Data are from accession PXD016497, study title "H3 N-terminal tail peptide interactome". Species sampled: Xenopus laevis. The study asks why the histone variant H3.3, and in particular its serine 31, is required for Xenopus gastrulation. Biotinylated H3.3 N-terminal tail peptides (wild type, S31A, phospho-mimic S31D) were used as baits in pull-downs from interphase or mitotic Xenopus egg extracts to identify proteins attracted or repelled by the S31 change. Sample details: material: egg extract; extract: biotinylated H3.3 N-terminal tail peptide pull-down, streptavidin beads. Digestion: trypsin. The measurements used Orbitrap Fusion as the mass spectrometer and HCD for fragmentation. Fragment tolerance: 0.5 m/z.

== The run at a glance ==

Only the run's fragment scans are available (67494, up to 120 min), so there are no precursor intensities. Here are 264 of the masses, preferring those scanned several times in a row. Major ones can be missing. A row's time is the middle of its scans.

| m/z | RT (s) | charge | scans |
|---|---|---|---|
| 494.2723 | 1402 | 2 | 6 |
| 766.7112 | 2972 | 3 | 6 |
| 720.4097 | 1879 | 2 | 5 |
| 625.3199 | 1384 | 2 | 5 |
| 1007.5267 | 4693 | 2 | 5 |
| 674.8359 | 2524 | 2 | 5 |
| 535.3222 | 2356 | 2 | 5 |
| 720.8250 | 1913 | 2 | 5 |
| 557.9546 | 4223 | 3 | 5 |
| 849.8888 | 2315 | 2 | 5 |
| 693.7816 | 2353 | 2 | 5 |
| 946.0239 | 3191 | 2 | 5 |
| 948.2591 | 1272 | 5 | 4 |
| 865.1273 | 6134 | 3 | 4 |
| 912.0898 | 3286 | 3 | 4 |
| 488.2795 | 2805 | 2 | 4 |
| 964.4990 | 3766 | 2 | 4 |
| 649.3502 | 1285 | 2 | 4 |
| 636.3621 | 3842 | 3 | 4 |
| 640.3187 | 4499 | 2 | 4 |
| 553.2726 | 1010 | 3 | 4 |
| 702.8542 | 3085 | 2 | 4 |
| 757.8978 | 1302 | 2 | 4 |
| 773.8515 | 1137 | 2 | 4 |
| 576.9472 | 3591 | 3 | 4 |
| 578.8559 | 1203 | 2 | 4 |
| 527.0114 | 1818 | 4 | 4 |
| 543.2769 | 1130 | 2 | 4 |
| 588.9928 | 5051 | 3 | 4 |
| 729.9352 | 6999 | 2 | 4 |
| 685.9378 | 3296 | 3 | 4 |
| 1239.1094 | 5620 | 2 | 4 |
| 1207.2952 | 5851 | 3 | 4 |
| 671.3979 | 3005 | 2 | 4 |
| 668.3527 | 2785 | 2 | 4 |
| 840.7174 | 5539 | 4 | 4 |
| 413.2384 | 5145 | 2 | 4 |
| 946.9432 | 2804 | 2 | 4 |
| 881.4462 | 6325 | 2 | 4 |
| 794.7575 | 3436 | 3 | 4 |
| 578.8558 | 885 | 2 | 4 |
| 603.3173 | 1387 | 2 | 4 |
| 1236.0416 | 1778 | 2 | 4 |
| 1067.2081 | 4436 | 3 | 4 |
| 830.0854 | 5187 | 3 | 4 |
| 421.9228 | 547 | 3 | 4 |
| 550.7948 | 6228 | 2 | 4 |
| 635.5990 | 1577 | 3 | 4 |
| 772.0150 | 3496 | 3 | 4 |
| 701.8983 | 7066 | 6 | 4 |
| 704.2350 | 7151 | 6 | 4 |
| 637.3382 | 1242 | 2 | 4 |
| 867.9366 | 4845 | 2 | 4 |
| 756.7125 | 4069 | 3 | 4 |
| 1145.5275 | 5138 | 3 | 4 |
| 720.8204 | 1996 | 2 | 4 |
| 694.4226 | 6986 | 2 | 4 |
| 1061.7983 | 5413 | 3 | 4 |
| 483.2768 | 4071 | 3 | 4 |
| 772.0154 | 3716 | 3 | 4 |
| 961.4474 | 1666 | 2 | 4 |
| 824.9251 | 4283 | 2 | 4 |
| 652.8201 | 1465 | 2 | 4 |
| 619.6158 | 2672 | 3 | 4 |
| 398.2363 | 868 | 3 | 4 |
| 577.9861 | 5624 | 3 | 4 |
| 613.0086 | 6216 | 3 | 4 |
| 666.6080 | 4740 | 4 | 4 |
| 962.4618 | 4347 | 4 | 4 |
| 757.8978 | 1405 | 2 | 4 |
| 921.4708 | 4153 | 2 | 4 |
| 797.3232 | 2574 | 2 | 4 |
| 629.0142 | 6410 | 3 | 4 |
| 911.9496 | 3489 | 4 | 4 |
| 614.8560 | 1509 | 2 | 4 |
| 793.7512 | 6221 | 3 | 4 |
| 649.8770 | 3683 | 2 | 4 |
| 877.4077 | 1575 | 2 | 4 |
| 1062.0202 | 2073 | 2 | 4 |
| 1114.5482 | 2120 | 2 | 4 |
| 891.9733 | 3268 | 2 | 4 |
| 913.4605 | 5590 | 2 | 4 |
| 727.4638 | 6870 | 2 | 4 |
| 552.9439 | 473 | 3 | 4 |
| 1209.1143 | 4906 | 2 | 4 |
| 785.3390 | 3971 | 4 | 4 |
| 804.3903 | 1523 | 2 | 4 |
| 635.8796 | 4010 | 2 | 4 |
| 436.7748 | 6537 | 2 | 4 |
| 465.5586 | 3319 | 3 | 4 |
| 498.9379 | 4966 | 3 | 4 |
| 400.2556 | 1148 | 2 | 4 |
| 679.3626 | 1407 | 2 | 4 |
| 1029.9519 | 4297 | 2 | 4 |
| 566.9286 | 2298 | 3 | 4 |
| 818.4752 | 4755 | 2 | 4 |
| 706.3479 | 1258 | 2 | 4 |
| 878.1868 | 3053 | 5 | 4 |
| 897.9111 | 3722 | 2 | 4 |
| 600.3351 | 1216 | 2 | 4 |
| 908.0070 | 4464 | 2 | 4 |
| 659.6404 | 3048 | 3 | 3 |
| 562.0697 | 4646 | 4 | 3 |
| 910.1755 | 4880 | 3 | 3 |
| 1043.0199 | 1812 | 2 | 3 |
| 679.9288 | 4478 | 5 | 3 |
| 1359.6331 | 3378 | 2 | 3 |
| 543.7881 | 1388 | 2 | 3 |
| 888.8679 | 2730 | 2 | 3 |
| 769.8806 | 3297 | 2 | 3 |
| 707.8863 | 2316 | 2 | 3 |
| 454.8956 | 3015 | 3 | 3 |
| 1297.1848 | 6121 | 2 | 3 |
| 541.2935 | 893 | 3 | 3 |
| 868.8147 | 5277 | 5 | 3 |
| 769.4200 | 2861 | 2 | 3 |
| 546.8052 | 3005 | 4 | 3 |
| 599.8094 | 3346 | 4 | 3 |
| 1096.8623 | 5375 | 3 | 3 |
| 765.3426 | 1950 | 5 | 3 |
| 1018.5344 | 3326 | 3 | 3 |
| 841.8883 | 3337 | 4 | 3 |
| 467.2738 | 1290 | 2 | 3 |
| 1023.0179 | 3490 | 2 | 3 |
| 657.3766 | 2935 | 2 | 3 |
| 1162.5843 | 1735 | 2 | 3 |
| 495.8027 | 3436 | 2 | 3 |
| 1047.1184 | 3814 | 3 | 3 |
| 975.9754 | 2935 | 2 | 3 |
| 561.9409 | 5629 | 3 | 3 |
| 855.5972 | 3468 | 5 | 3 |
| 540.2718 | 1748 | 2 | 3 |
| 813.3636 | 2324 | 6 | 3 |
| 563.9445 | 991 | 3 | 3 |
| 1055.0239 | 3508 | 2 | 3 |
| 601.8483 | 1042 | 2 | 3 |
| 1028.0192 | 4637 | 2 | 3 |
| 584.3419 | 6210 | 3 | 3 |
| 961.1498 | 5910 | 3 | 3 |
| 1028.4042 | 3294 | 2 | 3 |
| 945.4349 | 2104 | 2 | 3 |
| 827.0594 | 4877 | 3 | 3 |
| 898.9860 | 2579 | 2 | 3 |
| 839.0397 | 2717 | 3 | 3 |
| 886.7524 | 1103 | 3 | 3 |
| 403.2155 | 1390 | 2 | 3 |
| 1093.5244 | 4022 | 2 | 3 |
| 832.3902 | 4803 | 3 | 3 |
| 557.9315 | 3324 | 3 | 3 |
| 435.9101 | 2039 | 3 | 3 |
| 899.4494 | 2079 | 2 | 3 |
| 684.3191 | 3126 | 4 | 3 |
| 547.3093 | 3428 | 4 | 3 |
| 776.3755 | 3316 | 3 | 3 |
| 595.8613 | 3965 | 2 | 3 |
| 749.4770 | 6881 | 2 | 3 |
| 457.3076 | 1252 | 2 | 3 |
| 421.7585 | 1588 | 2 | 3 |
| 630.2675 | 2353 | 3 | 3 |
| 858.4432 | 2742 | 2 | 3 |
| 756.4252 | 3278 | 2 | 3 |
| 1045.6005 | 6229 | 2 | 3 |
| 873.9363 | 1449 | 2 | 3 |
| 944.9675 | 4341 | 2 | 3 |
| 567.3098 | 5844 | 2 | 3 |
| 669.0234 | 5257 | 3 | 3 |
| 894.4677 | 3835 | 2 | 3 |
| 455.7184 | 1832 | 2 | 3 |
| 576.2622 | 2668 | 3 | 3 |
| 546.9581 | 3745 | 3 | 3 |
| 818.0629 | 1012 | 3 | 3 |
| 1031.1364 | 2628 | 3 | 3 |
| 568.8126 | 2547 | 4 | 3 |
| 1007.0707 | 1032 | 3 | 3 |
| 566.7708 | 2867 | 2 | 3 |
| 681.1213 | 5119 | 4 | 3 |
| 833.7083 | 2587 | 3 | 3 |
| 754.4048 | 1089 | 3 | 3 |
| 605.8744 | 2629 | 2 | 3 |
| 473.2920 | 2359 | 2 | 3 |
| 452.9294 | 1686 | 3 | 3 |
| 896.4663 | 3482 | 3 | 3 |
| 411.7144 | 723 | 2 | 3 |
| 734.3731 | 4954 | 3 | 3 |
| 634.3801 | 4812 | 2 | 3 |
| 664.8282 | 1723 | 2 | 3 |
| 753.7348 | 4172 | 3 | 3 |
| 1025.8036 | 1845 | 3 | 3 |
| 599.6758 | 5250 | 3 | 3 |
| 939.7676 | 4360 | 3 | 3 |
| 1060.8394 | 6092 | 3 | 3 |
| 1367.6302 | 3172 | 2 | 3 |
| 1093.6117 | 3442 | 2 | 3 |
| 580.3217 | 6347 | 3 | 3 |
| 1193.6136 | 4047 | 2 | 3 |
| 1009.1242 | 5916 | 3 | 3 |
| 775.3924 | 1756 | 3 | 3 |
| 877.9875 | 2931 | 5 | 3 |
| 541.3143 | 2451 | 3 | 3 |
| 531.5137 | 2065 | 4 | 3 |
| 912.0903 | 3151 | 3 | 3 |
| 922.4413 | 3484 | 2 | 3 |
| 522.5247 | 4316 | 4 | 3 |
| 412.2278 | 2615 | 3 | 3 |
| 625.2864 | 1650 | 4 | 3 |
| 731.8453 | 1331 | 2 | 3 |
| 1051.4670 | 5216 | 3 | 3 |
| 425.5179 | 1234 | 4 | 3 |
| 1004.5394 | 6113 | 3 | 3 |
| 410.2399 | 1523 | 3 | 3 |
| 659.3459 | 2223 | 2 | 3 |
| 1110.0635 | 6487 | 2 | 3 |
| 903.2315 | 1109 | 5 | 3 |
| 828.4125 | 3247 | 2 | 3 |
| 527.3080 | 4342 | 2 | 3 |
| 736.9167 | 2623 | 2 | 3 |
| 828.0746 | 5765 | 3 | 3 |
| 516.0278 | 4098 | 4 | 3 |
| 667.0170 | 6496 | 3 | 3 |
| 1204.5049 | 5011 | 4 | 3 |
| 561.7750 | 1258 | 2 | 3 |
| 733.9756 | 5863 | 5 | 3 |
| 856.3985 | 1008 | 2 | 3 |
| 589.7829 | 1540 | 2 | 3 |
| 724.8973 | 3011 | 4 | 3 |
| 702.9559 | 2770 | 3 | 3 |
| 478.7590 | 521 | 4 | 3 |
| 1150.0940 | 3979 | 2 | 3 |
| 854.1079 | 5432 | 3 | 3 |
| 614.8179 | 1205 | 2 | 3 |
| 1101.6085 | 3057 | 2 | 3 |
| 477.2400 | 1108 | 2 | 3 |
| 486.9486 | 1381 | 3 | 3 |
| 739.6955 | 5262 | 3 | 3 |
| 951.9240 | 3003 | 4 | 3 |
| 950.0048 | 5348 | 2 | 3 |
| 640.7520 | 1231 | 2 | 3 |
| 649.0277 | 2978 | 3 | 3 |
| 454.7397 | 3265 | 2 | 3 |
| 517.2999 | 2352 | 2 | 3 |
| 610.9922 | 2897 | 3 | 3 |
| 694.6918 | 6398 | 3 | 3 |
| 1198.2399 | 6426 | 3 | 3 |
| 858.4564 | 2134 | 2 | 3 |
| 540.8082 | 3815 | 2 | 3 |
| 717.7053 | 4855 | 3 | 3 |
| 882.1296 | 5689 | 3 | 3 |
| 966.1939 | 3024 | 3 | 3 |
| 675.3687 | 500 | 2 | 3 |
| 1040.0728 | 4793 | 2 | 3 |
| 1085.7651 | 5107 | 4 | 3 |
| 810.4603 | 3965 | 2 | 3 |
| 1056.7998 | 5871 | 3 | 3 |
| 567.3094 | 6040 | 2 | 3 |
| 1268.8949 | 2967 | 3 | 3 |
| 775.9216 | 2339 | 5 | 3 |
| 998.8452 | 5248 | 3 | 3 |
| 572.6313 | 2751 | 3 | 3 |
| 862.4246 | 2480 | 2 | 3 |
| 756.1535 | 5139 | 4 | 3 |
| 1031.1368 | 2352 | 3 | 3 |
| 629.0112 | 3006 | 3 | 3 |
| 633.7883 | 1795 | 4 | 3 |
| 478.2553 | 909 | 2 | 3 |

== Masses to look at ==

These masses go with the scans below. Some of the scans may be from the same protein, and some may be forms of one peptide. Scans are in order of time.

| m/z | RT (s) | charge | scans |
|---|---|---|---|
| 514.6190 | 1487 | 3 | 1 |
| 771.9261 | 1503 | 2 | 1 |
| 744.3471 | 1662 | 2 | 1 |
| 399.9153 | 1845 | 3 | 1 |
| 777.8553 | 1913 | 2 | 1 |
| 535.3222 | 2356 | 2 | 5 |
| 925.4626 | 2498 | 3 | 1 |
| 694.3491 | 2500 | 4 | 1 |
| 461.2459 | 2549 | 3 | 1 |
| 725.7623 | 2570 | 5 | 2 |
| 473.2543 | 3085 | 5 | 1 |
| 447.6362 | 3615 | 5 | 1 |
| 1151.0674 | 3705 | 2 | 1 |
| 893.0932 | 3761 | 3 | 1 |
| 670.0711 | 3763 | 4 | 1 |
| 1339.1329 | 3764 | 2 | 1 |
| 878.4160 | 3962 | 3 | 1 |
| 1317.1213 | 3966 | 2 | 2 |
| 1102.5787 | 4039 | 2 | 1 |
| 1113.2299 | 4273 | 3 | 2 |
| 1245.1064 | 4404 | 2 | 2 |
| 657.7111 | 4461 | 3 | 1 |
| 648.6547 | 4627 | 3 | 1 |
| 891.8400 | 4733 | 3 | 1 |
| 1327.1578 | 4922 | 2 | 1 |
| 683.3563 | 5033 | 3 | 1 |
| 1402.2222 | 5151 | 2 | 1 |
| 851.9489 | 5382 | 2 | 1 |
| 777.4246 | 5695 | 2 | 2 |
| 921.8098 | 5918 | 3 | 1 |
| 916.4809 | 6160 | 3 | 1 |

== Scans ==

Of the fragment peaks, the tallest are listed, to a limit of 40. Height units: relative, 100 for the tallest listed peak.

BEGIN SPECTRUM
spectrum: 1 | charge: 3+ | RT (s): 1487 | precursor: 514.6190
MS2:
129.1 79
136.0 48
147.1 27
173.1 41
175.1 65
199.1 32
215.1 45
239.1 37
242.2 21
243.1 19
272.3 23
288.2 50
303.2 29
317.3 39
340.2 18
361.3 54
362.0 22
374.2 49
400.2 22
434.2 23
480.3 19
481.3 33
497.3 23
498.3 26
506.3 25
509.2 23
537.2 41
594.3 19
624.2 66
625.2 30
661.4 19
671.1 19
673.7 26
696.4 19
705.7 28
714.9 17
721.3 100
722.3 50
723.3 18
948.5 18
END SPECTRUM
Rank 1: LETHIKVPSYAAGR, almost certain, 99%
Source protein: Insulin-like growth factor 2 mRNA-binding protein 3-A (igf2bp3-a, O73932)
Peak assignments: 136.0: imm Y | 175.1: y1 | 215.1: a2 | 303.2: y3 | 361.3: y7^2+ | 374.2: y4 | 400.2: y11^3+ | 434.2: y12^3+ | 481.3: b4 | 537.2: y5 | 594.3: b5 | 624.2: y6 | 625.2: y6 13C | 714.9: y13^2+ | 721.3: y7 | 948.5: y9

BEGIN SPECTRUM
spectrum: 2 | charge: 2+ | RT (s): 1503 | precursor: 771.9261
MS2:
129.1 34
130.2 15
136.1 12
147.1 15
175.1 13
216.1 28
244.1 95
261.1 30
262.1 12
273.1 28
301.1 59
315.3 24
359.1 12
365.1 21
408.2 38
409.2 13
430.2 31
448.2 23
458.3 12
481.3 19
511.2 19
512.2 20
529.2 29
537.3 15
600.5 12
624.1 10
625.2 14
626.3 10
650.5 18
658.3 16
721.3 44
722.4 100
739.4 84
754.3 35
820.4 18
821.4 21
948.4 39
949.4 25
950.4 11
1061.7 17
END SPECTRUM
Rank 1: LETHIKVPSYAAGR as its M+1 isotope, almost certain, 99%
Source protein: Insulin-like growth factor 2 mRNA-binding protein 3-A (igf2bp3-a, O73932)
Peak assignments: 136.1: imm Y | 175.1: y1 | 481.3: b4 | 537.3: y5 | 650.5: y12^2+ | 721.3: y7 | 722.4: b6 | 820.4: y8 | 821.4: b7 | 948.4: y9 | 949.4: y9 13C | 1061.7: y10

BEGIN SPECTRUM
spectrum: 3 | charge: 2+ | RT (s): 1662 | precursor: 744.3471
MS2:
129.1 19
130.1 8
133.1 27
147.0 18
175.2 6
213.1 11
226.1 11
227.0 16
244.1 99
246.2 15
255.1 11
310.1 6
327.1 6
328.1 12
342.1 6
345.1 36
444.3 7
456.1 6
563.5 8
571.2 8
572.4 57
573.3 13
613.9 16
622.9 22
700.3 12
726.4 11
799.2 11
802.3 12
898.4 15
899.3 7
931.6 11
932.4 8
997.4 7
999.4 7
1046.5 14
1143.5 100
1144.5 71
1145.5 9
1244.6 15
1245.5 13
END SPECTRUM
Rank 1: DQTPDENDEVVVK, almost certain, 99%
Source protein: Insulin-like growth factor 2 mRNA-binding protein 3-A (igf2bp3-a, O73932)
Peak assignments: 129.1: y1-18 | 147.0: y1 | 226.1: b2-18 | 227.0: b2-17 | 244.1: b2 | 246.2: y2 | 327.1: b3-18 | 328.1: b3-17 | 345.1: b3 or y3 | 444.3: y4 | 563.5: y10-18^2+ | 572.4: y10^2+ | 573.3: y5 | 613.9: y11-18^2+ | 622.9: y11^2+ | 802.3: y7 | 898.4: b8-17 | 899.3: b8-17 13C | 931.6: y8 | 932.4: y8 13C | 1046.5: y9 | 1143.5: y10 | 1144.5: y10 13C | 1244.6: y11 | 1245.5: y11 13C

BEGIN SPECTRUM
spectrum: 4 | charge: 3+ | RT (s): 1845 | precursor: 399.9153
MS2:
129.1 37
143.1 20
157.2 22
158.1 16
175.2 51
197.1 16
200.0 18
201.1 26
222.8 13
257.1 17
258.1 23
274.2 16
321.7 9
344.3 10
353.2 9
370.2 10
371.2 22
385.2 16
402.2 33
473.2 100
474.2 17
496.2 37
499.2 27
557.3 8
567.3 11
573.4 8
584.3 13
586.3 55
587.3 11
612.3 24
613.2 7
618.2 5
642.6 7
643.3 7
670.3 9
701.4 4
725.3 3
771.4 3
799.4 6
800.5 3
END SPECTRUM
Rank 1: KIQEILAQVR, almost certain, 99%
Source protein: Insulin-like growth factor 2 mRNA-binding protein 3-A (igf2bp3-a, O73932) (or a close relative)
Peak assignments: 175.2: y1 | 257.1: y2-17 | 274.2: y2 | 353.2: b3-17 | 370.2: b3 | 385.2: y3-17 | 402.2: y3 | 473.2: y4 | 474.2: y4 13C | 499.2: b4 | 586.3: y5 | 587.3: y5 13C | 612.3: b5 | 613.2: b5 13C | 725.3: b6

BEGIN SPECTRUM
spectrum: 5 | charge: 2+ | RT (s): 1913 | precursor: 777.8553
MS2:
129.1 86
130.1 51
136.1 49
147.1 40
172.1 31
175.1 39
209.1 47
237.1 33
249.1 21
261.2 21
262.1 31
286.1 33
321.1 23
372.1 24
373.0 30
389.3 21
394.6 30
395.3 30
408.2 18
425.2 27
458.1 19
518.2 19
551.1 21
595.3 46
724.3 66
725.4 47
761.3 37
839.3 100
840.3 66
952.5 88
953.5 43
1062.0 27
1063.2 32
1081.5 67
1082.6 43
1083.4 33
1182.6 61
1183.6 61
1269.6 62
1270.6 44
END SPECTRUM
Rank 1: NGNSTEIDEGLYSR, almost certain, 99%
Source protein: E1 ubiquitin-activating enzyme (uba1a, Q801S7)
Peak assignments: 136.1: imm Y | 172.1: b2 | 175.1: y1 | 262.1: y2 | 286.1: b3 | 373.0: b4 | 408.2: y3-17 | 425.2: y3 | 595.3: y5 | 724.3: y6 | 839.3: y7 | 840.3: y7 13C | 952.5: y8 | 953.5: y8 13C | 1081.5: y9 | 1082.6: y9 13C | 1182.6: y10 | 1269.6: y11 | 1270.6: y11 13C

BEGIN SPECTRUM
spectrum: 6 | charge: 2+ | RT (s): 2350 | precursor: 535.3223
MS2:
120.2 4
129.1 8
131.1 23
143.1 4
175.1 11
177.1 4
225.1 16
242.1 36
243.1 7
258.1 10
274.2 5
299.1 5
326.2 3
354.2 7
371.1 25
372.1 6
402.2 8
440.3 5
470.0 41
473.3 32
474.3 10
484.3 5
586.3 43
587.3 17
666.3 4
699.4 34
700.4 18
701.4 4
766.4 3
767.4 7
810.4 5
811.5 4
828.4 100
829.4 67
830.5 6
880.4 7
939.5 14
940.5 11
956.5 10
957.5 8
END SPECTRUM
Against scan 4, this peptide measures about 128.09 Da lighter. The peaks in common include scan 4's y1, y2, y3, y4 and y5. Moved by the same mass: that scan's b3 to 242.1 (b2 here), b4 to 371.1 (b3 here), b5 to 484.3 (b4 here).
Rank 1: IQEILAQVR, almost certain, 99%
Source protein: Insulin-like growth factor 2 mRNA-binding protein 3-A (igf2bp3-a, O73932) (or a close relative)
Peak assignments: 175.1: y1 | 225.1: b2-17 | 242.1: b2 | 274.2: y2 | 354.2: b3-17 | 371.1: b3 | 372.1: b3 13C | 402.2: y3 | 470.0: y8-18^2+ | 473.3: y4 | 474.3: y4 13C | 484.3: b4 | 586.3: y5 | 587.3: y5 13C | 699.4: y6 | 700.4: y6 13C | 810.4: y7-18 | 828.4: y7 | 829.4: y7 13C | 939.5: y8-17 | 940.5: y8-17 13C | 956.5: y8

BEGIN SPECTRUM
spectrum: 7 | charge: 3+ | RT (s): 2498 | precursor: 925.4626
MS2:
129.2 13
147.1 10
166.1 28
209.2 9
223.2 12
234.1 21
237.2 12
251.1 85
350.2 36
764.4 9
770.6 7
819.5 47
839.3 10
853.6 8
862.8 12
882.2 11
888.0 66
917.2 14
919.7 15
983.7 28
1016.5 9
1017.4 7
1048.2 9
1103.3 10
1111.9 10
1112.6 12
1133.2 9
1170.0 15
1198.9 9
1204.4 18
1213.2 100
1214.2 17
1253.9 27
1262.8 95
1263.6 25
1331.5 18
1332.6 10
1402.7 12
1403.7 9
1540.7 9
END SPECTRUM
Rank 1: IHVSDQEIQNAHASLDDNRLEELK, almost certain, 99%
Source protein: E1 ubiquitin-activating enzyme (uba1a, Q801S7)
Peak assignments: 129.2: y1-18 | 147.1: y1 | 223.2: a2 | 251.1: b2 | 350.2: b3 | 839.3: b22^3+ | 862.8: y15^2+ | 888.0: y23^3+ | 919.7: p-18^3+ | 983.7: y17^2+ | 1016.5: y8 | 1017.4: y8 13C | 1048.2: y18^2+ | 1103.3: y19-18^2+ | 1111.9: y19^2+ | 1170.0: y20^2+ | 1213.2: y21^2+ | 1253.9: y22-18^2+ | 1262.8: y22^2+ | 1331.5: y23^2+ or y11 | 1402.7: y12 | 1403.7: y12 13C

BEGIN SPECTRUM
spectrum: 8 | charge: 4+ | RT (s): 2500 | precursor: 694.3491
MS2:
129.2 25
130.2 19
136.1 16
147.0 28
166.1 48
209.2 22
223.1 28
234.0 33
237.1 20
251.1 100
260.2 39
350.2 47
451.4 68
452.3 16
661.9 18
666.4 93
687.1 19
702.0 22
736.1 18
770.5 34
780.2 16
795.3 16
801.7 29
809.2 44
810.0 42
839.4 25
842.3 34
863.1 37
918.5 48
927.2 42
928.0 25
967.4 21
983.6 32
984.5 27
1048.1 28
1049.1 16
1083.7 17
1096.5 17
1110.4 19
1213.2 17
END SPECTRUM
The same neutral mass as scan 7, in a different charge state and at about the same time. Shared peaks include that scan's b2, b3, y1, y15^2+, y17^2+, y18^2+ and y21^2+.
Rank 1: IHVSDQEIQNAHASLDDNRLEELK, almost certain, 99%
Source protein: E1 ubiquitin-activating enzyme (uba1a, Q801S7)
Peak assignments: 147.0: y1 | 223.1: a2 | 251.1: b2 | 260.2: y2 | 350.2: b3 | 451.4: y7^2+ | 666.4: y11^2+ | 687.1: b12^2+ | 702.0: y12^2+ | 770.5: y13^2+ | 780.2: y20^3+ | 809.2: b7 or y21^3+ | 842.3: y22^3+ | 863.1: y15^2+ | 927.2: y16^2+ | 983.6: y17^2+ | 1048.1: y18^2+ | 1213.2: y21^2+

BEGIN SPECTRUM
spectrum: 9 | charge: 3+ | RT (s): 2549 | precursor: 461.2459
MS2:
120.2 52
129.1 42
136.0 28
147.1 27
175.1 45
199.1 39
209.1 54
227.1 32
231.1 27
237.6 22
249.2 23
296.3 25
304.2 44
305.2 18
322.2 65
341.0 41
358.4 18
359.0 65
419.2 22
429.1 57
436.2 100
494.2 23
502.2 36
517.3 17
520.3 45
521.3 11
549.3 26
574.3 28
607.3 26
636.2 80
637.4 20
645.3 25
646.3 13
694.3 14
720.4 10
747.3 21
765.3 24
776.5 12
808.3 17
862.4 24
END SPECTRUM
Rank 1: HALPTPESLGGFR, almost certain, 99%
Source protein: a variant or close relative of E1 ubiquitin-activating enzyme (uba1a, Q801S7)
Peak assignments: 120.2: imm F | 175.1: y1 | 209.1: b2 | 304.2: y2-18 or b3-18 | 322.2: y2 or b3 | 419.2: b4 | 436.2: y4 | 502.2: b10^2+ | 520.3: b5 | 521.3: b5 13C | 549.3: y5 | 636.2: y6 | 637.4: y6 13C | 747.3: y7-18 | 765.3: y7 | 862.4: y8

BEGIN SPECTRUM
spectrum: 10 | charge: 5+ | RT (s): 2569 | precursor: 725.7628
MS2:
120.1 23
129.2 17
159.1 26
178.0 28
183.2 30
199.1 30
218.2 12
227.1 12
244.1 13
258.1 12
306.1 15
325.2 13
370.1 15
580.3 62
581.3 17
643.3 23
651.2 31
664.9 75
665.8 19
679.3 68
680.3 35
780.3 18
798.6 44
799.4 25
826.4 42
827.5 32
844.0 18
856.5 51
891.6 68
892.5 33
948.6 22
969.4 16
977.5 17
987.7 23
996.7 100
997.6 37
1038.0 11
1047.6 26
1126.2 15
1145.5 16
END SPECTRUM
Rank 1: no confident match

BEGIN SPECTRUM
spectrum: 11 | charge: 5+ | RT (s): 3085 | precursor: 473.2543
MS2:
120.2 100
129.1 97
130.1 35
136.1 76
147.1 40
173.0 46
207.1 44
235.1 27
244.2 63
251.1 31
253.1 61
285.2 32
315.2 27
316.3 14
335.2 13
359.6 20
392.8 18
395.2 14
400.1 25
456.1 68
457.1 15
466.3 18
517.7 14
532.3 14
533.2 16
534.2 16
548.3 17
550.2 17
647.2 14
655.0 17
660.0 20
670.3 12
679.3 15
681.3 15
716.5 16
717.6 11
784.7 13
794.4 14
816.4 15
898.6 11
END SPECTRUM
Rank 1: FDHPALLHLGFQGLHEFQKK, almost certain, 99%
Source protein: E1 ubiquitin-activating enzyme (uba1a, Q801S7)
Peak assignments: 120.2: imm F | 129.1: y1-18 | 147.1: y1 | 235.1: a2 | 400.1: b3 | 466.3: b8^2+ | 532.3: y4-18 | 550.2: y4 or b5-18 | 660.0: y11^2+ | 679.3: y5 | 681.3: b6 | 716.5: y12^2+ | 794.4: b7 | 816.4: y6

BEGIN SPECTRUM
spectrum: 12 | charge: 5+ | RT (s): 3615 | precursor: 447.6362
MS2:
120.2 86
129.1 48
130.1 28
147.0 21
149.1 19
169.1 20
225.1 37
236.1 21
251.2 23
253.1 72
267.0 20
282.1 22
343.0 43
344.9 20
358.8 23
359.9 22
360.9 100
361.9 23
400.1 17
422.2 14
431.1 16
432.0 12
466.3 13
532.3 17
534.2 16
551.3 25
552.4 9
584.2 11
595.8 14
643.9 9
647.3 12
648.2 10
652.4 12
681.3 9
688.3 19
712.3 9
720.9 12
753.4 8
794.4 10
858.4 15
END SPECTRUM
Against scan 11, the neutral mass is about 128.09 Da lighter. Shared peaks include that scan's b3, b6, b7, b8^2+ and y1. Shifted by that mass, divided by the ion's charge: scan 11's y6 to 688.3 (y5 here), y11^2+ to 595.8 (y10^2+ here), y12^2+ to 652.4 (y11^2+ here).
Rank 1: FDHPALLHLGFQGLHEFQK, almost certain, 99%
Source protein: E1 ubiquitin-activating enzyme (uba1a, Q801S7)
Peak assignments: 120.2: imm F | 129.1: y1-18 | 147.0: y1 | 400.1: b3 | 422.2: y3 | 466.3: b8^2+ | 534.2: y4-17 | 551.3: y4 or b10^2+ | 595.8: y10^2+ | 652.4: y11^2+ | 681.3: b6 | 688.3: y5 | 720.9: y12^2+ | 794.4: b7 | 858.4: y7

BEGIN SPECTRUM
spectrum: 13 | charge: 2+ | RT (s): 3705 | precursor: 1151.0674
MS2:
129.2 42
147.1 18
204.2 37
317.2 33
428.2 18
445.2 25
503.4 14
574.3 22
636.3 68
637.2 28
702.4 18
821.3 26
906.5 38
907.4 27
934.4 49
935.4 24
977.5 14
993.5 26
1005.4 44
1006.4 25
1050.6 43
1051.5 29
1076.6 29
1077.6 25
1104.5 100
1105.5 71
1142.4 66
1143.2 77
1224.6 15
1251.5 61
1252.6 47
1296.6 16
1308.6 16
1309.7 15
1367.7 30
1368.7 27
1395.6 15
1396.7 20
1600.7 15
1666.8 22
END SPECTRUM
Rank 1: NSRYDGQIAVFGSGFQEQLGK, almost certain, 99%
Source protein: E1 ubiquitin-activating enzyme (uba1a, Q801S7)
Peak assignments: 129.2: y1-18 | 147.1: y1 | 204.2: y2 | 317.2: y3 | 428.2: y4-17 | 445.2: y4 | 574.3: y5 | 636.3: b5 | 637.2: b5 13C | 702.4: y6 | 821.3: b7 | 906.5: y8 | 907.4: y8 13C | 934.4: b8 | 935.4: b8 13C | 977.5: a9 | 993.5: y9 | 1005.4: b9 | 1006.4: b9 13C | 1050.6: y10 | 1051.5: y10 13C | 1076.6: a10 | 1104.5: b10 | 1105.5: b10 13C | 1142.4: p-18^2+ | 1251.5: b11 | 1252.6: b11 13C | 1296.6: y12 | 1308.6: b12 | 1309.7: b12 13C | 1367.7: y13 | 1368.7: y13 13C | 1395.6: b13

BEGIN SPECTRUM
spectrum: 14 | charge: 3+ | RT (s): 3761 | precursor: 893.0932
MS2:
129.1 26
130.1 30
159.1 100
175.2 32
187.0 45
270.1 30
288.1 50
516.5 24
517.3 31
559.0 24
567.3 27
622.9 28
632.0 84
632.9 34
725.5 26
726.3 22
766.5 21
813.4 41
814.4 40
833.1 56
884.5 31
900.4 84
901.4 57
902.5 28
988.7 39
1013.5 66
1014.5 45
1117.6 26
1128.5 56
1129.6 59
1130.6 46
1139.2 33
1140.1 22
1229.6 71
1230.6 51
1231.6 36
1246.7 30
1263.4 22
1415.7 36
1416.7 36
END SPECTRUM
Rank 1: SVTIHDQHNTEWTDLSSQFYLR, almost certain, 99%
Source protein: a variant or close relative of E1 ubiquitin-activating enzyme (uba1a, Q801S7)
Peak assignments: 159.1: imm W | 175.2: y1 | 187.0: b2 | 288.1: y2 or b3 | 567.3: b10^2+ | 622.9: b11-18^2+ | 632.0: b11^2+ | 766.5: b13-18^2+ | 813.4: y6 | 833.1: b14^2+ | 900.4: y7 | 901.4: y7 13C | 1013.5: y8 | 1014.5: y8 13C | 1128.5: y9 | 1139.2: y18^2+ | 1229.6: y10 | 1230.6: y10 13C | 1415.7: y11 | 1416.7: y11 13C

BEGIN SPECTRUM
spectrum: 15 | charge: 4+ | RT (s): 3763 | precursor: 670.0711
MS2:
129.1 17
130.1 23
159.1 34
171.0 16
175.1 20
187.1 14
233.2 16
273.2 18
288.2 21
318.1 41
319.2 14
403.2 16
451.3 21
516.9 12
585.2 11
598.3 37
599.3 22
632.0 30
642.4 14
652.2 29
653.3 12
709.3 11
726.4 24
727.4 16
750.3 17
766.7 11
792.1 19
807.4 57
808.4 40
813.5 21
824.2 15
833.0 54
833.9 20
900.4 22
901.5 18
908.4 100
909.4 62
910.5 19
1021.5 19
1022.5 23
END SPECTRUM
The same neutral mass as scan 14, at another charge and at about the same time. Shared peaks include that scan's b2, b11^2+, b14^2+, y1 and y6.
Rank 1: SVTIHDQHNTEWTDLSSQFYLR, almost certain, 99%
Source protein: a variant or close relative of E1 ubiquitin-activating enzyme (uba1a, Q801S7)
Peak assignments: 159.1: imm W | 175.1: y1 | 187.1: b2 | 288.2: y2 or b3 | 451.3: y3 | 516.9: b9^2+ | 598.3: y4 | 632.0: b11^2+ | 726.4: y5 | 813.5: y6 | 833.0: b14^2+ | 900.4: y7 or b8-18

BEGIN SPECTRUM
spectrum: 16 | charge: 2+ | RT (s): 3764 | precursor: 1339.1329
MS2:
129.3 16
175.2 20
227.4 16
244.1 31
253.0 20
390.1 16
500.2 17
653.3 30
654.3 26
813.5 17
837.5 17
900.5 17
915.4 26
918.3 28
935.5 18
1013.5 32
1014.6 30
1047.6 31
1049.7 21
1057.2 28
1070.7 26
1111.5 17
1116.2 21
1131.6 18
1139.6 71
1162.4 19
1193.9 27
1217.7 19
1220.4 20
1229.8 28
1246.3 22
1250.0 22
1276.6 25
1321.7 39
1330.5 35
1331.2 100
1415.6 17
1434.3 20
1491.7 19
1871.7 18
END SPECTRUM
Same neutral mass as scan 14, in a different charge state and at about the same time. Recurring here: scan 14's y1, y6, y7, y8, y10 and y11.
Rank 1: SVTIHDQHNTEWTDLSSQFYLR, highly likely, 90%
Source protein: a variant or close relative of E1 ubiquitin-activating enzyme (uba1a, Q801S7)
Peak assignments: 175.2: y1 | 653.3: b6 | 813.5: y6 | 900.5: y7 | 918.3: b8 | 1013.5: y8 | 1070.7: y17^2+ | 1111.5: y9-17 | 1229.8: y10 | 1246.3: y20^2+ | 1330.5: p-18^2+ | 1415.6: y11

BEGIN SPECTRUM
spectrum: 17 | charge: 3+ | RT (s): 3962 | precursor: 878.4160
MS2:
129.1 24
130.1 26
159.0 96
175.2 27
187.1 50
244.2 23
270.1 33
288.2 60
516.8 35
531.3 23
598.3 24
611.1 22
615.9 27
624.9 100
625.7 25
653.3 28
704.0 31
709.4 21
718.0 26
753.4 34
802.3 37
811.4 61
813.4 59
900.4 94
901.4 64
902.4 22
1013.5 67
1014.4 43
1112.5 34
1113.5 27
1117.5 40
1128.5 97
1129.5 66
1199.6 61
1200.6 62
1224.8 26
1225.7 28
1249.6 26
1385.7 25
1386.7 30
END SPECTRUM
Rank 1: SVTIHDQHNTDWADLSSQFYLR, almost certain, 99%
Source protein: E1 ubiquitin-activating enzyme (uba1a, Q801S7)
Peak assignments: 159.0: imm W | 175.2: y1 | 187.1: b2 | 288.2: y2 or b3 | 516.8: b9^2+ | 598.3: y4 | 615.9: b11-18^2+ | 624.9: b11^2+ | 653.3: b6 | 718.0: b12^2+ | 753.4: b13^2+ | 813.4: y6 | 900.4: y7 | 901.4: y7 13C | 1013.5: y8 | 1014.4: y8 13C | 1117.5: y18^2+ | 1128.5: y9 | 1129.5: y9 13C | 1199.6: y10 | 1385.7: y11

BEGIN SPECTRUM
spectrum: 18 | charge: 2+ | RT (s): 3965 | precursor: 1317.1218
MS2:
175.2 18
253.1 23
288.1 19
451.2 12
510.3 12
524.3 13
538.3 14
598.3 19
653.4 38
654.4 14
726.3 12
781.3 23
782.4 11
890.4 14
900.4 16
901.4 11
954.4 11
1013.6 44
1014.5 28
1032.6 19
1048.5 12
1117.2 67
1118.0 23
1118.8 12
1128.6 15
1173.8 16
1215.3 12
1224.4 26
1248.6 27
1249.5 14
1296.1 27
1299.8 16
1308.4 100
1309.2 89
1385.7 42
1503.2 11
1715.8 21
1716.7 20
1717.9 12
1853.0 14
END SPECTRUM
Same neutral mass as scan 17, at another charge and at about the same time. Shared peaks include scan 17's b6, y1, y4, y8, y9, y11 and y18^2+.
Rank 1: SVTIHDQHNTDWADLSSQFYLR, almost certain, 99%
Source protein: E1 ubiquitin-activating enzyme (uba1a, Q801S7)
Peak assignments: 175.2: y1 | 288.1: b3 or y2 | 451.2: y3 | 510.3: a5 | 538.3: b5 | 598.3: y4 | 653.4: b6 | 654.4: b6 13C | 726.3: y5 | 781.3: b7 | 782.4: b7 13C | 890.4: a8 | 900.4: y7 or b8-18 | 954.4: b17^2+ | 1013.6: y8 | 1032.6: b9 | 1048.5: y17^2+ | 1117.2: y18^2+ | 1128.6: y9 | 1173.8: y19^2+ or b20^2+ | 1215.3: y20-18^2+ | 1224.4: y20^2+ | 1248.6: b11 | 1249.5: b11 13C | 1308.4: p-18^2+ | 1385.7: y11 | 1715.8: y14 | 1853.0: y15

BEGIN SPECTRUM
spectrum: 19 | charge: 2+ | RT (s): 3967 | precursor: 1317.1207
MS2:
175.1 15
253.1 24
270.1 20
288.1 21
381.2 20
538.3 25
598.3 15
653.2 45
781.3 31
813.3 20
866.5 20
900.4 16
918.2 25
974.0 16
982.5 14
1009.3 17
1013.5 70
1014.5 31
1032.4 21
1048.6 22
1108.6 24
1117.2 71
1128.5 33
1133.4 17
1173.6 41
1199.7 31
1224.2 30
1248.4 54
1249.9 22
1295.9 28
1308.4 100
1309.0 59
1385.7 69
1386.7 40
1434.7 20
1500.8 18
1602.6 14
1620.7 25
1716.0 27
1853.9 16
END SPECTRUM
The same neutral mass as scan 17, in a different charge state and at about the same time. Recurring here: that scan's y1, y4, y6, y8, y9, y10, y11 and y18^2+.
Rank 1: SVTIHDQHNTDWADLSSQFYLR, almost certain, 99%
Source protein: E1 ubiquitin-activating enzyme (uba1a, Q801S7)
Peak assignments: 175.1: y1 | 270.1: b3-18 or y2-18 | 288.1: b3 or y2 | 538.3: b5 | 598.3: y4 | 653.2: b6 | 781.3: b7 | 813.3: y6 | 900.4: y7 or b8-18 | 918.2: b8 or y15-18^2+ | 1013.5: y8 | 1014.5: y8 13C | 1032.4: b9 | 1048.6: y17^2+ | 1117.2: y18^2+ | 1128.5: y9 | 1133.4: b10 | 1173.6: y19^2+ or b20^2+ | 1199.7: y10 | 1224.2: y20^2+ | 1248.4: b11 | 1308.4: p-18^2+ | 1309.0: p-17^2+ | 1385.7: y11 | 1386.7: y11 13C | 1434.7: b12 | 1500.8: y12 | 1602.6: b14-18 | 1620.7: b14

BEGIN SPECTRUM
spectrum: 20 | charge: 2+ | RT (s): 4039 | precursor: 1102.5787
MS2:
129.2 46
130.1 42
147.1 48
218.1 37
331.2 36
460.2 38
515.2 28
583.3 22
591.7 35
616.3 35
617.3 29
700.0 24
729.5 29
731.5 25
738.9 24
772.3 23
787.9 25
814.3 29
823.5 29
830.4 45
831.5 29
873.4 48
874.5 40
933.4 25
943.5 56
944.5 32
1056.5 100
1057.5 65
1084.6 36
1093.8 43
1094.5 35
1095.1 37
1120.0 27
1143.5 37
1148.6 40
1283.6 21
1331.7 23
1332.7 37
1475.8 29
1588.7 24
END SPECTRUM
Rank 1: RMQNSNVLISGMSGLGVEIAK, almost certain, 99%
Source protein: E1 ubiquitin-activating enzyme (uba1a, Q801S7)
Peak assignments: 129.2: a1 | 147.1: y1 | 218.1: y2 | 331.2: y3 | 460.2: y4 | 616.3: y6 | 617.3: b5 | 729.5: y7 | 731.5: b6 | 823.5: b16^2+ | 830.4: b7 | 831.5: b7 13C | 873.4: y9 | 943.5: b8 | 944.5: b8 13C | 1056.5: b9 | 1057.5: b9 13C | 1093.8: p-18^2+ | 1094.5: p-17^2+ | 1143.5: b10 | 1148.6: y12 | 1331.7: b12 | 1475.8: b14 | 1588.7: b15

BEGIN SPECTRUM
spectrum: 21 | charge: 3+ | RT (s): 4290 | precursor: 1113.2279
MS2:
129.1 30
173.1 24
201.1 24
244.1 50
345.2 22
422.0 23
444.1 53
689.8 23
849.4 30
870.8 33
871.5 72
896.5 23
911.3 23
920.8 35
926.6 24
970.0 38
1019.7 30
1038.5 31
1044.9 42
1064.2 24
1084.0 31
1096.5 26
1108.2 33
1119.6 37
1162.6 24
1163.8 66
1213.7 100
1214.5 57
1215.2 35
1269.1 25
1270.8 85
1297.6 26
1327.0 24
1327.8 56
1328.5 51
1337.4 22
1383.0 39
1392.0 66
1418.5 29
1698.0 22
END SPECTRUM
Rank 1: TVNELQNLTSAEVVVPRDQTPDENDEVVVK, highly likely, 90%
Source protein: Insulin-like growth factor 2 mRNA-binding protein 3-A (igf2bp3-a, O73932)
Peak assignments: 129.1: y1-18 | 173.1: a2 or y3^2+ | 201.1: b2 | 345.2: y3 | 444.1: b4 or y4 | 870.8: y15^2+ | 911.3: y16-18^2+ | 920.8: y16^2+ | 970.0: y17^2+ | 1019.7: y18^2+ | 1038.5: b19-18^2+ | 1084.0: y19^2+ | 1119.6: y20^2+ | 1213.7: y22^2+ | 1269.1: b23^2+ | 1327.0: y24^2+ | 1383.0: b25^2+

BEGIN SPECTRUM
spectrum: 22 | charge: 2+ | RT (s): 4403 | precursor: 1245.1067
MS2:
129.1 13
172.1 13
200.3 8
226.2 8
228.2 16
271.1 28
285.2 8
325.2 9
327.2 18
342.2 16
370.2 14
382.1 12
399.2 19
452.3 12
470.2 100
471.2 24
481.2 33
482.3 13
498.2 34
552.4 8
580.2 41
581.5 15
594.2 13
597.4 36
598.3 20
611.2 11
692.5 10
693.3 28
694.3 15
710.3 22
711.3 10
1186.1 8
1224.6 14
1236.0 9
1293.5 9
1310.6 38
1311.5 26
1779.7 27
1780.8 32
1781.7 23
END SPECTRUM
Rank 1: GNVQVVIPDLTESYSSSQDPPEK, highly likely, 90%
Source protein: a variant or close relative of E1 ubiquitin-activating enzyme (uba1a, Q801S7)
Peak assignments: 129.1: y1-18 | 172.1: b2 | 271.1: b3 | 382.1: b4-17 | 399.2: b4 | 452.3: y4-18 | 470.2: y4 | 471.2: y4 13C | 481.2: b5-17 | 482.3: b5-17 13C | 498.2: b5 | 580.2: b6-17 | 597.4: b6 | 692.5: b7-18 | 693.3: b7-17 | 694.3: b7-17 13C | 710.3: b7 | 711.3: b7 13C | 1224.6: y11 | 1236.0: p-18^2+ | 1779.7: y16 | 1780.8: y16 13C

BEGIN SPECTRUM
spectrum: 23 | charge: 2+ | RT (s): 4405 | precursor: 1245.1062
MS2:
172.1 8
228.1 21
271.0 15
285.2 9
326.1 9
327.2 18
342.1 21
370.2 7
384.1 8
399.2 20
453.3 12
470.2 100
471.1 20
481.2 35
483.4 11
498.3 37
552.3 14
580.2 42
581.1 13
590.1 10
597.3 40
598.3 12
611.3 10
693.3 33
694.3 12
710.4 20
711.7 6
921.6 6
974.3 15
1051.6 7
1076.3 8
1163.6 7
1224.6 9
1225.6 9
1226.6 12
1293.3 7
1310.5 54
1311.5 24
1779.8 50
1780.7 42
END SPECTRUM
Same precursor as scan 22 and at about the same time. Shared peaks include that scan's b3, b4, b5, b6, b7, y4, y11 and y16.
Rank 1: GNVQVVIPDLTESYSSSQDPPEK, highly likely, 90%
Source protein: a variant or close relative of E1 ubiquitin-activating enzyme (uba1a, Q801S7)
Peak assignments: 172.1: b2 | 271.0: b3 | 399.2: b4 | 470.2: y4 | 471.1: y4 13C | 481.2: b5-17 | 498.3: b5 | 580.2: b6-17 | 581.1: b6-17 13C | 597.3: b6 | 598.3: b6 13C | 693.3: b7-17 | 694.3: b7-17 13C | 710.4: b7 | 974.3: y9 | 1224.6: y11 | 1779.8: y16 | 1780.7: y16 13C

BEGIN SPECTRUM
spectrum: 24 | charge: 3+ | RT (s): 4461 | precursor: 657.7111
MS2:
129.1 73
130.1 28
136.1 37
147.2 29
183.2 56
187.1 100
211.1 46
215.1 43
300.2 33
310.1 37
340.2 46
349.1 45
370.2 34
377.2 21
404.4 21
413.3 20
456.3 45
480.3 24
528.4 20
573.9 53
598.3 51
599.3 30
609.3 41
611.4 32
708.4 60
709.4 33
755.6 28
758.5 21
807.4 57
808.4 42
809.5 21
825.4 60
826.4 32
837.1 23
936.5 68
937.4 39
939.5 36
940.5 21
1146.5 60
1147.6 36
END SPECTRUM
Rank 1: TLKLPGSQPLEVVEAVYK, almost certain, 99%
Source protein: E1 ubiquitin-activating enzyme (uba1a, Q801S7)
Peak assignments: 129.1: y1-18 | 136.1: imm Y | 147.2: y1 | 187.1: a2 | 215.1: b2 | 310.1: y2 | 349.1: b7^2+ | 404.4: y7^2+ or b8-18^2+ | 413.3: b8^2+ | 456.3: b4 | 480.3: y4 | 573.9: y10^2+ | 609.3: y5 | 708.4: y6 | 709.4: y6 13C | 758.5: y14^2+ | 807.4: y7 | 825.4: b8 | 826.4: b8 13C | 936.5: y8 | 937.4: y8 13C | 1146.5: y10 | 1147.6: y10 13C

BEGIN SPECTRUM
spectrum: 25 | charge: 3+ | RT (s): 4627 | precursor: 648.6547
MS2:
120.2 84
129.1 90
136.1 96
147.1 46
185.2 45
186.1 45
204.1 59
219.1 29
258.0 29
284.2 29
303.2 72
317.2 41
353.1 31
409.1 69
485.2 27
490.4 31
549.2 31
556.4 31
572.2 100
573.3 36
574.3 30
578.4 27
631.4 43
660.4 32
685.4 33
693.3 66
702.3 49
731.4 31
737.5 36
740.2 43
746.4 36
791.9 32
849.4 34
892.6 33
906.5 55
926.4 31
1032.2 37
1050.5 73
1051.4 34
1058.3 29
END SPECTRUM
Against scan 13, the neutral mass is about 357.18 Da lighter. Shared peaks include that scan's y1, y2, y3, y5, y6, y8 and y10.
Rank 1: YDGQIAVFGSGFQEQLGK, highly likely, 90%
Source protein: E1 ubiquitin-activating enzyme (uba1a, Q801S7)
Peak assignments: 120.2: imm F | 129.1: y1-18 | 136.1: imm Y | 147.1: y1 | 186.1: y2-18 | 204.1: y2 | 317.2: y3 | 574.3: y5 | 702.3: y6 | 849.4: y7 | 906.5: y8 | 1050.5: y10 | 1051.4: y10 13C

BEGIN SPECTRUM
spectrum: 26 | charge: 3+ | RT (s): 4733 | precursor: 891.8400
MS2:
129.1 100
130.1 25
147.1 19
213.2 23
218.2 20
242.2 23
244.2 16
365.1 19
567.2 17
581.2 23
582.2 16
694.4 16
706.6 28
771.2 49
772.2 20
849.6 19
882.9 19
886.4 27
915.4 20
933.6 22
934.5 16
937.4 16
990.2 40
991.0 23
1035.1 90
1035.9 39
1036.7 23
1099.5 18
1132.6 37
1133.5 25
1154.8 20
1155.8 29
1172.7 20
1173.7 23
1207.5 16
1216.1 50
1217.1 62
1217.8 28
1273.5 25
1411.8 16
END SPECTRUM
Rank 1: KISFKPLREALQEPDILITDFAK as its M+1 isotope, almost certain, 99%
Source protein: E1 ubiquitin-activating enzyme (uba1a, Q801S7)
Peak assignments: 129.1: y1-18 | 147.1: y1 | 218.2: y2 | 242.2: b2 | 365.1: y3 | 581.2: y5 | 694.4: y6 | 706.6: b12^2+ | 771.2: b13^2+ | 933.6: b16^2+ | 990.2: b17^2+ | 1035.1: y18^2+ | 1099.5: b9 or y19^2+ | 1132.6: y10 | 1133.5: y10 13C | 1154.8: b20^2+ | 1172.7: y20^2+ | 1216.1: y21^2+ | 1411.8: b12

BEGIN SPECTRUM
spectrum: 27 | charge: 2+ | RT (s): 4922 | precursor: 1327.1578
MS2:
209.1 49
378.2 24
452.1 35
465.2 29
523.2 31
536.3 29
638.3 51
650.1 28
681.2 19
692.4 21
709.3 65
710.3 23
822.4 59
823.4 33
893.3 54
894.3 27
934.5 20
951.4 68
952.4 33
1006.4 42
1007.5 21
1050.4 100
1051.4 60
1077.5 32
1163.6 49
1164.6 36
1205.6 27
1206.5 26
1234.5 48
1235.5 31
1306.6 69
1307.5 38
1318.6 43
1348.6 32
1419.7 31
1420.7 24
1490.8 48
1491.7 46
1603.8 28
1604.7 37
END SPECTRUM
Rank 1: AHNEADALEVLALTQAINENASGSSK, almost certain, 99%
Source protein: E1 ubiquitin-activating enzyme (uba1a, Q801S7)
Peak assignments: 209.1: b2 | 378.2: y4 | 452.1: b4 | 465.2: y5 | 523.2: b5 | 536.3: y6 | 638.3: b6 | 650.1: y7 | 681.2: a7 | 692.4: b7-17 | 709.3: b7 | 710.3: b7 13C | 822.4: b8 | 823.4: b8 13C | 893.3: y9 | 894.3: y9 13C | 934.5: b9-17 | 951.4: b9 | 952.4: b9 13C | 1006.4: y10 | 1007.5: y10 13C | 1050.4: b10 | 1051.4: b10 13C | 1077.5: y11 | 1163.6: b11 | 1164.6: b11 13C | 1205.6: y12 | 1234.5: b12 | 1235.5: b12 13C | 1306.6: y13 | 1307.5: y13 13C | 1419.7: y14 | 1420.7: y14 13C | 1490.8: y15 | 1491.7: y15 13C | 1603.8: y16

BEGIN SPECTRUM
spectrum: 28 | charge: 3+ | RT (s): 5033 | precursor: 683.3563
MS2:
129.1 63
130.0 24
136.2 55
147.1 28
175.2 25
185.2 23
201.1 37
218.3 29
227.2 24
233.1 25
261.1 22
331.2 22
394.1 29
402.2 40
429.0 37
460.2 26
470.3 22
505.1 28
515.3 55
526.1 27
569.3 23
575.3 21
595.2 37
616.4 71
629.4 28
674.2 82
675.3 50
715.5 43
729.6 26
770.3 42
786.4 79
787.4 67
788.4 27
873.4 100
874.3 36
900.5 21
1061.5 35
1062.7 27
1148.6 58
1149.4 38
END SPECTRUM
Relative to scan 20, this peptide measures about 156.10 Da lighter. Recurring here: that scan's y1, y2, y3, y4, y6, y7, y9 and y12. Moved by the same mass: scan 20's b7 to 674.2 (b6 here), b9 to 900.5 (b8 here).
Rank 1: MQNSNVLISGMSGLGVEIAK, almost certain, 99%
Source protein: E1 ubiquitin-activating enzyme (uba1a, Q801S7)
Peak assignments: 129.1: y1-18 | 147.1: y1 | 201.1: y2-17 | 218.3: y2 | 331.2: y3 | 394.1: b7^2+ or y8^2+ | 460.2: y4 | 575.3: b5 or y12^2+ | 616.4: y6 | 674.2: b6 | 729.6: y7 | 770.3: b7-17 | 786.4: y8 | 873.4: y9 | 874.3: y9 13C | 900.5: b8 | 1061.5: y11 | 1062.7: y11 13C | 1148.6: y12 | 1149.4: y12 13C

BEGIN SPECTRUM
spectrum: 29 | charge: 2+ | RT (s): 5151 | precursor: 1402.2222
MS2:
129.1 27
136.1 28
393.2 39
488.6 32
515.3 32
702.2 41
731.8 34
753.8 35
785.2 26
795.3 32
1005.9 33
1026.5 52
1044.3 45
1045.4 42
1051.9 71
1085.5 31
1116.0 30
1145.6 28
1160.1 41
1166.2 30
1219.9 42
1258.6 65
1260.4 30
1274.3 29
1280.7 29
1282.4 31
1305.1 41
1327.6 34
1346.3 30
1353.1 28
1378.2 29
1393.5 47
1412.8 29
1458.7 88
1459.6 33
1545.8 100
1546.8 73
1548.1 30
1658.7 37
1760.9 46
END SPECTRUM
Rank 1: IEQDTDTKITISPLQDLTLYNPER, highly likely, 90%
Source protein: Insulin-like growth factor 2 mRNA-binding protein 3-A (igf2bp3-a, O73932) (or a close relative)
Peak assignments: 136.1: imm Y | 515.3: y4 | 702.2: b6 | 785.2: b7-18 | 1026.5: b9-18 | 1044.3: b9 | 1051.9: y18^2+ | 1145.6: b10 | 1160.1: y20^2+ | 1258.6: b11 | 1327.6: b12-18 | 1393.5: p-18^2+ | 1458.7: y12 | 1459.6: y12 13C | 1545.8: y13 | 1546.8: y13 13C | 1658.7: y14

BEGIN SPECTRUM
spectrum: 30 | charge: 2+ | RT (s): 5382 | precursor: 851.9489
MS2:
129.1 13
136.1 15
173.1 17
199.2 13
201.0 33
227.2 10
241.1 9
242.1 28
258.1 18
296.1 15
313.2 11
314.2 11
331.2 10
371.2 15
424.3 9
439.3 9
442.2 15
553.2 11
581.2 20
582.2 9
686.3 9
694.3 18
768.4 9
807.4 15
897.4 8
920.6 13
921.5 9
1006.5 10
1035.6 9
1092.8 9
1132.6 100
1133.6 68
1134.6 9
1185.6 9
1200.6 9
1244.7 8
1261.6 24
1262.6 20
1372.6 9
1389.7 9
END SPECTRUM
Rank 1: EALQEPDILITDFAK, almost certain, 99%
Source protein: E1 ubiquitin-activating enzyme (uba1a, Q801S7)
Peak assignments: 129.1: y1-18 | 173.1: a2 | 201.0: b2 | 296.1: b3-18 | 314.2: b3 | 424.3: b4-18 | 442.2: b4 | 553.2: b5-18 | 581.2: y5 | 582.2: y5 13C | 686.3: y12-18^2+ | 694.3: y6 | 807.4: y7 | 920.6: y8 | 921.5: y8 13C | 1035.6: y9 | 1132.6: y10 | 1133.6: y10 13C | 1244.7: y11-17 | 1261.6: y11 | 1262.6: y11 13C | 1372.6: y12-17 | 1389.7: y12

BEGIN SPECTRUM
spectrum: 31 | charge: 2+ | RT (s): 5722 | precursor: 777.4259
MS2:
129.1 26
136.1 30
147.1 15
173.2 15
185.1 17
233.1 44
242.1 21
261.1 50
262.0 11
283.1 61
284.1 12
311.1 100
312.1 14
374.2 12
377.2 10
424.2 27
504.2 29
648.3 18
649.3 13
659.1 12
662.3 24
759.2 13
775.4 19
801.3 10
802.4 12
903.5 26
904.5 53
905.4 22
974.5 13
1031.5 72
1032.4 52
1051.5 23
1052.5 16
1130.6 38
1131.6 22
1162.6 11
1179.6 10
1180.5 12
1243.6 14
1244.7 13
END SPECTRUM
Rank 1: YFLVGAGAIGCELLK, almost certain, 99%
Source protein: E1 ubiquitin-activating enzyme (uba1a, Q801S7)
Peak assignments: 129.1: y1-18 | 147.1: y1 | 242.1: y2-18 | 283.1: a2 | 311.1: b2 | 424.2: b3 | 662.3: y6 | 775.4: y7 | 903.5: y9 | 974.5: y10 | 1031.5: y11 | 1032.4: y11 13C | 1052.5: b11 | 1130.6: y12 | 1131.6: y12 13C | 1243.6: y13 | 1244.7: y13 13C

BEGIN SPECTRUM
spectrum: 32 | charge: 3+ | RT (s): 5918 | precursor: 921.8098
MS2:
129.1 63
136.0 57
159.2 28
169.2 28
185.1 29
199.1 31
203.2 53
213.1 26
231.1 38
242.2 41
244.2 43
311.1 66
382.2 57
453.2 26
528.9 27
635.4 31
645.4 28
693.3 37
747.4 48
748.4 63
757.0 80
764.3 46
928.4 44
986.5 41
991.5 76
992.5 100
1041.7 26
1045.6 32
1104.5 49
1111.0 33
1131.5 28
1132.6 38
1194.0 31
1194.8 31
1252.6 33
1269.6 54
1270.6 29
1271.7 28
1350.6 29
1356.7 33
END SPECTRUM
Rank 1: QLAYQATGNLAPVNAFIGGLAAQEAM[Oxidation]K, about even, 60%
Source protein: E1 ubiquitin-activating enzyme (uba1a, Q801S7), if the peptide is right
Peak assignments: 129.1: y1-18 | 136.0: imm Y | 242.2: b2 | 693.3: y6 | 757.0: b15^2+ | 764.3: y7 | 991.5: y10 | 1104.5: y11 | 1131.5: b11

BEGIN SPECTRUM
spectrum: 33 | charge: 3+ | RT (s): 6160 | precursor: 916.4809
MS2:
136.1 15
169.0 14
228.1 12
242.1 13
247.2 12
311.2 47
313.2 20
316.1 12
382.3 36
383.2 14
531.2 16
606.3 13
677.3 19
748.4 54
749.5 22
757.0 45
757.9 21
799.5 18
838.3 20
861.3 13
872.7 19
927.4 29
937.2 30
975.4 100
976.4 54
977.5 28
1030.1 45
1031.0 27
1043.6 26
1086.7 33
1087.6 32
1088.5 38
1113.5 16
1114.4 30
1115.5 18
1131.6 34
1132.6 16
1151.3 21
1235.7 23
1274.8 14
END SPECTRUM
Rank 1: QLAYQATGNLAPVNAFIGGLAAQEAMK, highly likely, 90%
Source protein: E1 ubiquitin-activating enzyme (uba1a, Q801S7)
Peak assignments: 136.1: imm Y | 242.1: b2 | 313.2: b3 | 606.3: y5 | 677.3: y6 | 748.4: y7 | 749.5: y7 13C | 757.0: b15^2+ | 861.3: y8 | 975.4: y10 | 976.4: y10 13C | 1043.6: b10-17 | 1088.5: y11 | 1131.6: b11 | 1132.6: b11 13C | 1235.7: y12 or b25^2+

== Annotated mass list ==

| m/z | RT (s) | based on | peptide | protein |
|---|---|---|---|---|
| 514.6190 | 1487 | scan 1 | LETHIKVPSYAAGR | igf2bp3-a |
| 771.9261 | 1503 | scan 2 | LETHIKVPSYAAGR as its M+1 isotope | igf2bp3-a |
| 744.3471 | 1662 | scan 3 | DQTPDENDEVVVK | igf2bp3-a |
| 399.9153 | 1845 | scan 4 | KIQEILAQVR | igf2bp3-a (or a close relative) |
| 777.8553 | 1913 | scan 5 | NGNSTEIDEGLYSR | uba1a |
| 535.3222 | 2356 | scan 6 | IQEILAQVR | igf2bp3-a (or a close relative) |
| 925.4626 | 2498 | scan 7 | IHVSDQEIQNAHASLDDNRLEELK | uba1a |
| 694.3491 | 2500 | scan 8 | IHVSDQEIQNAHASLDDNRLEELK | uba1a |
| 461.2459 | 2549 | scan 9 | HALPTPESLGGFR | a variant or close relative of uba1a |
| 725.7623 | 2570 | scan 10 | unlabelled | - |
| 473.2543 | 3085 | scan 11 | FDHPALLHLGFQGLHEFQKK | uba1a |
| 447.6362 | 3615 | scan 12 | FDHPALLHLGFQGLHEFQK | uba1a |
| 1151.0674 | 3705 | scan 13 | NSRYDGQIAVFGSGFQEQLGK | uba1a |
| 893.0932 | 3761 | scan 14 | SVTIHDQHNTEWTDLSSQFYLR | a variant or close relative of uba1a |
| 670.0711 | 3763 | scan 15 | SVTIHDQHNTEWTDLSSQFYLR | a variant or close relative of uba1a |
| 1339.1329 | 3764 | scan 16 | SVTIHDQHNTEWTDLSSQFYLR | a variant or close relative of uba1a |
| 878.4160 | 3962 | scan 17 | SVTIHDQHNTDWADLSSQFYLR | uba1a |
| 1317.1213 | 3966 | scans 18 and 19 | SVTIHDQHNTDWADLSSQFYLR | uba1a |
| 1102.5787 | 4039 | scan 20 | RMQNSNVLISGMSGLGVEIAK | uba1a |
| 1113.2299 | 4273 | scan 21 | TVNELQNLTSAEVVVPRDQTPDENDEVVVK | igf2bp3-a |
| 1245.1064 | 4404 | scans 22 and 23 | GNVQVVIPDLTESYSSSQDPPEK | a variant or close relative of uba1a |
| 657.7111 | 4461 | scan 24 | TLKLPGSQPLEVVEAVYK | uba1a |
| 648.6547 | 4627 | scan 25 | YDGQIAVFGSGFQEQLGK | uba1a |
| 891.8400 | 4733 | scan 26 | KISFKPLREALQEPDILITDFAK as its M+1 isotope | uba1a |
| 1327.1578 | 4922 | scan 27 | AHNEADALEVLALTQAINENASGSSK | uba1a |
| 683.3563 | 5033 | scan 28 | MQNSNVLISGMSGLGVEIAK | uba1a |
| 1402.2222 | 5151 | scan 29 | IEQDTDTKITISPLQDLTLYNPER | igf2bp3-a (or a close relative) |
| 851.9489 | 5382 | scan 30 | EALQEPDILITDFAK | uba1a |
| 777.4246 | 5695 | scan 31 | YFLVGAGAIGCELLK | uba1a |
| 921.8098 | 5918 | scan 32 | QLAYQATGNLAPVNAFIGGLAAQEAM[Oxidation]K (uncertain) | uba1a, if the peptide is right |
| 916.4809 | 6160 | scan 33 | QLAYQATGNLAPVNAFIGGLAAQEAMK | uba1a |

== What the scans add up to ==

- Scans 1, 2, 3, 4, 6, 21 and 29: 6 peptides of Insulin-like growth factor 2 mRNA-binding protein 3-A (igf2bp3-a, O73932). These scans cover residues 312-335, 501-514, 522-551 and 565-574 of its 594 residues. 3 of the peptides could also come from a close relative.
- Scans 5, 7, 8, 9, 11, 12, 13, 14, 15, 16, 17, 18, 19, 20, 22, 23, 24, 25, 26, 27, 28, 30, 31 and 33: 18 peptides of E1 ubiquitin-activating enzyme (uba1a, Q801S7) or of its close relatives. Scan 32 may belong here too.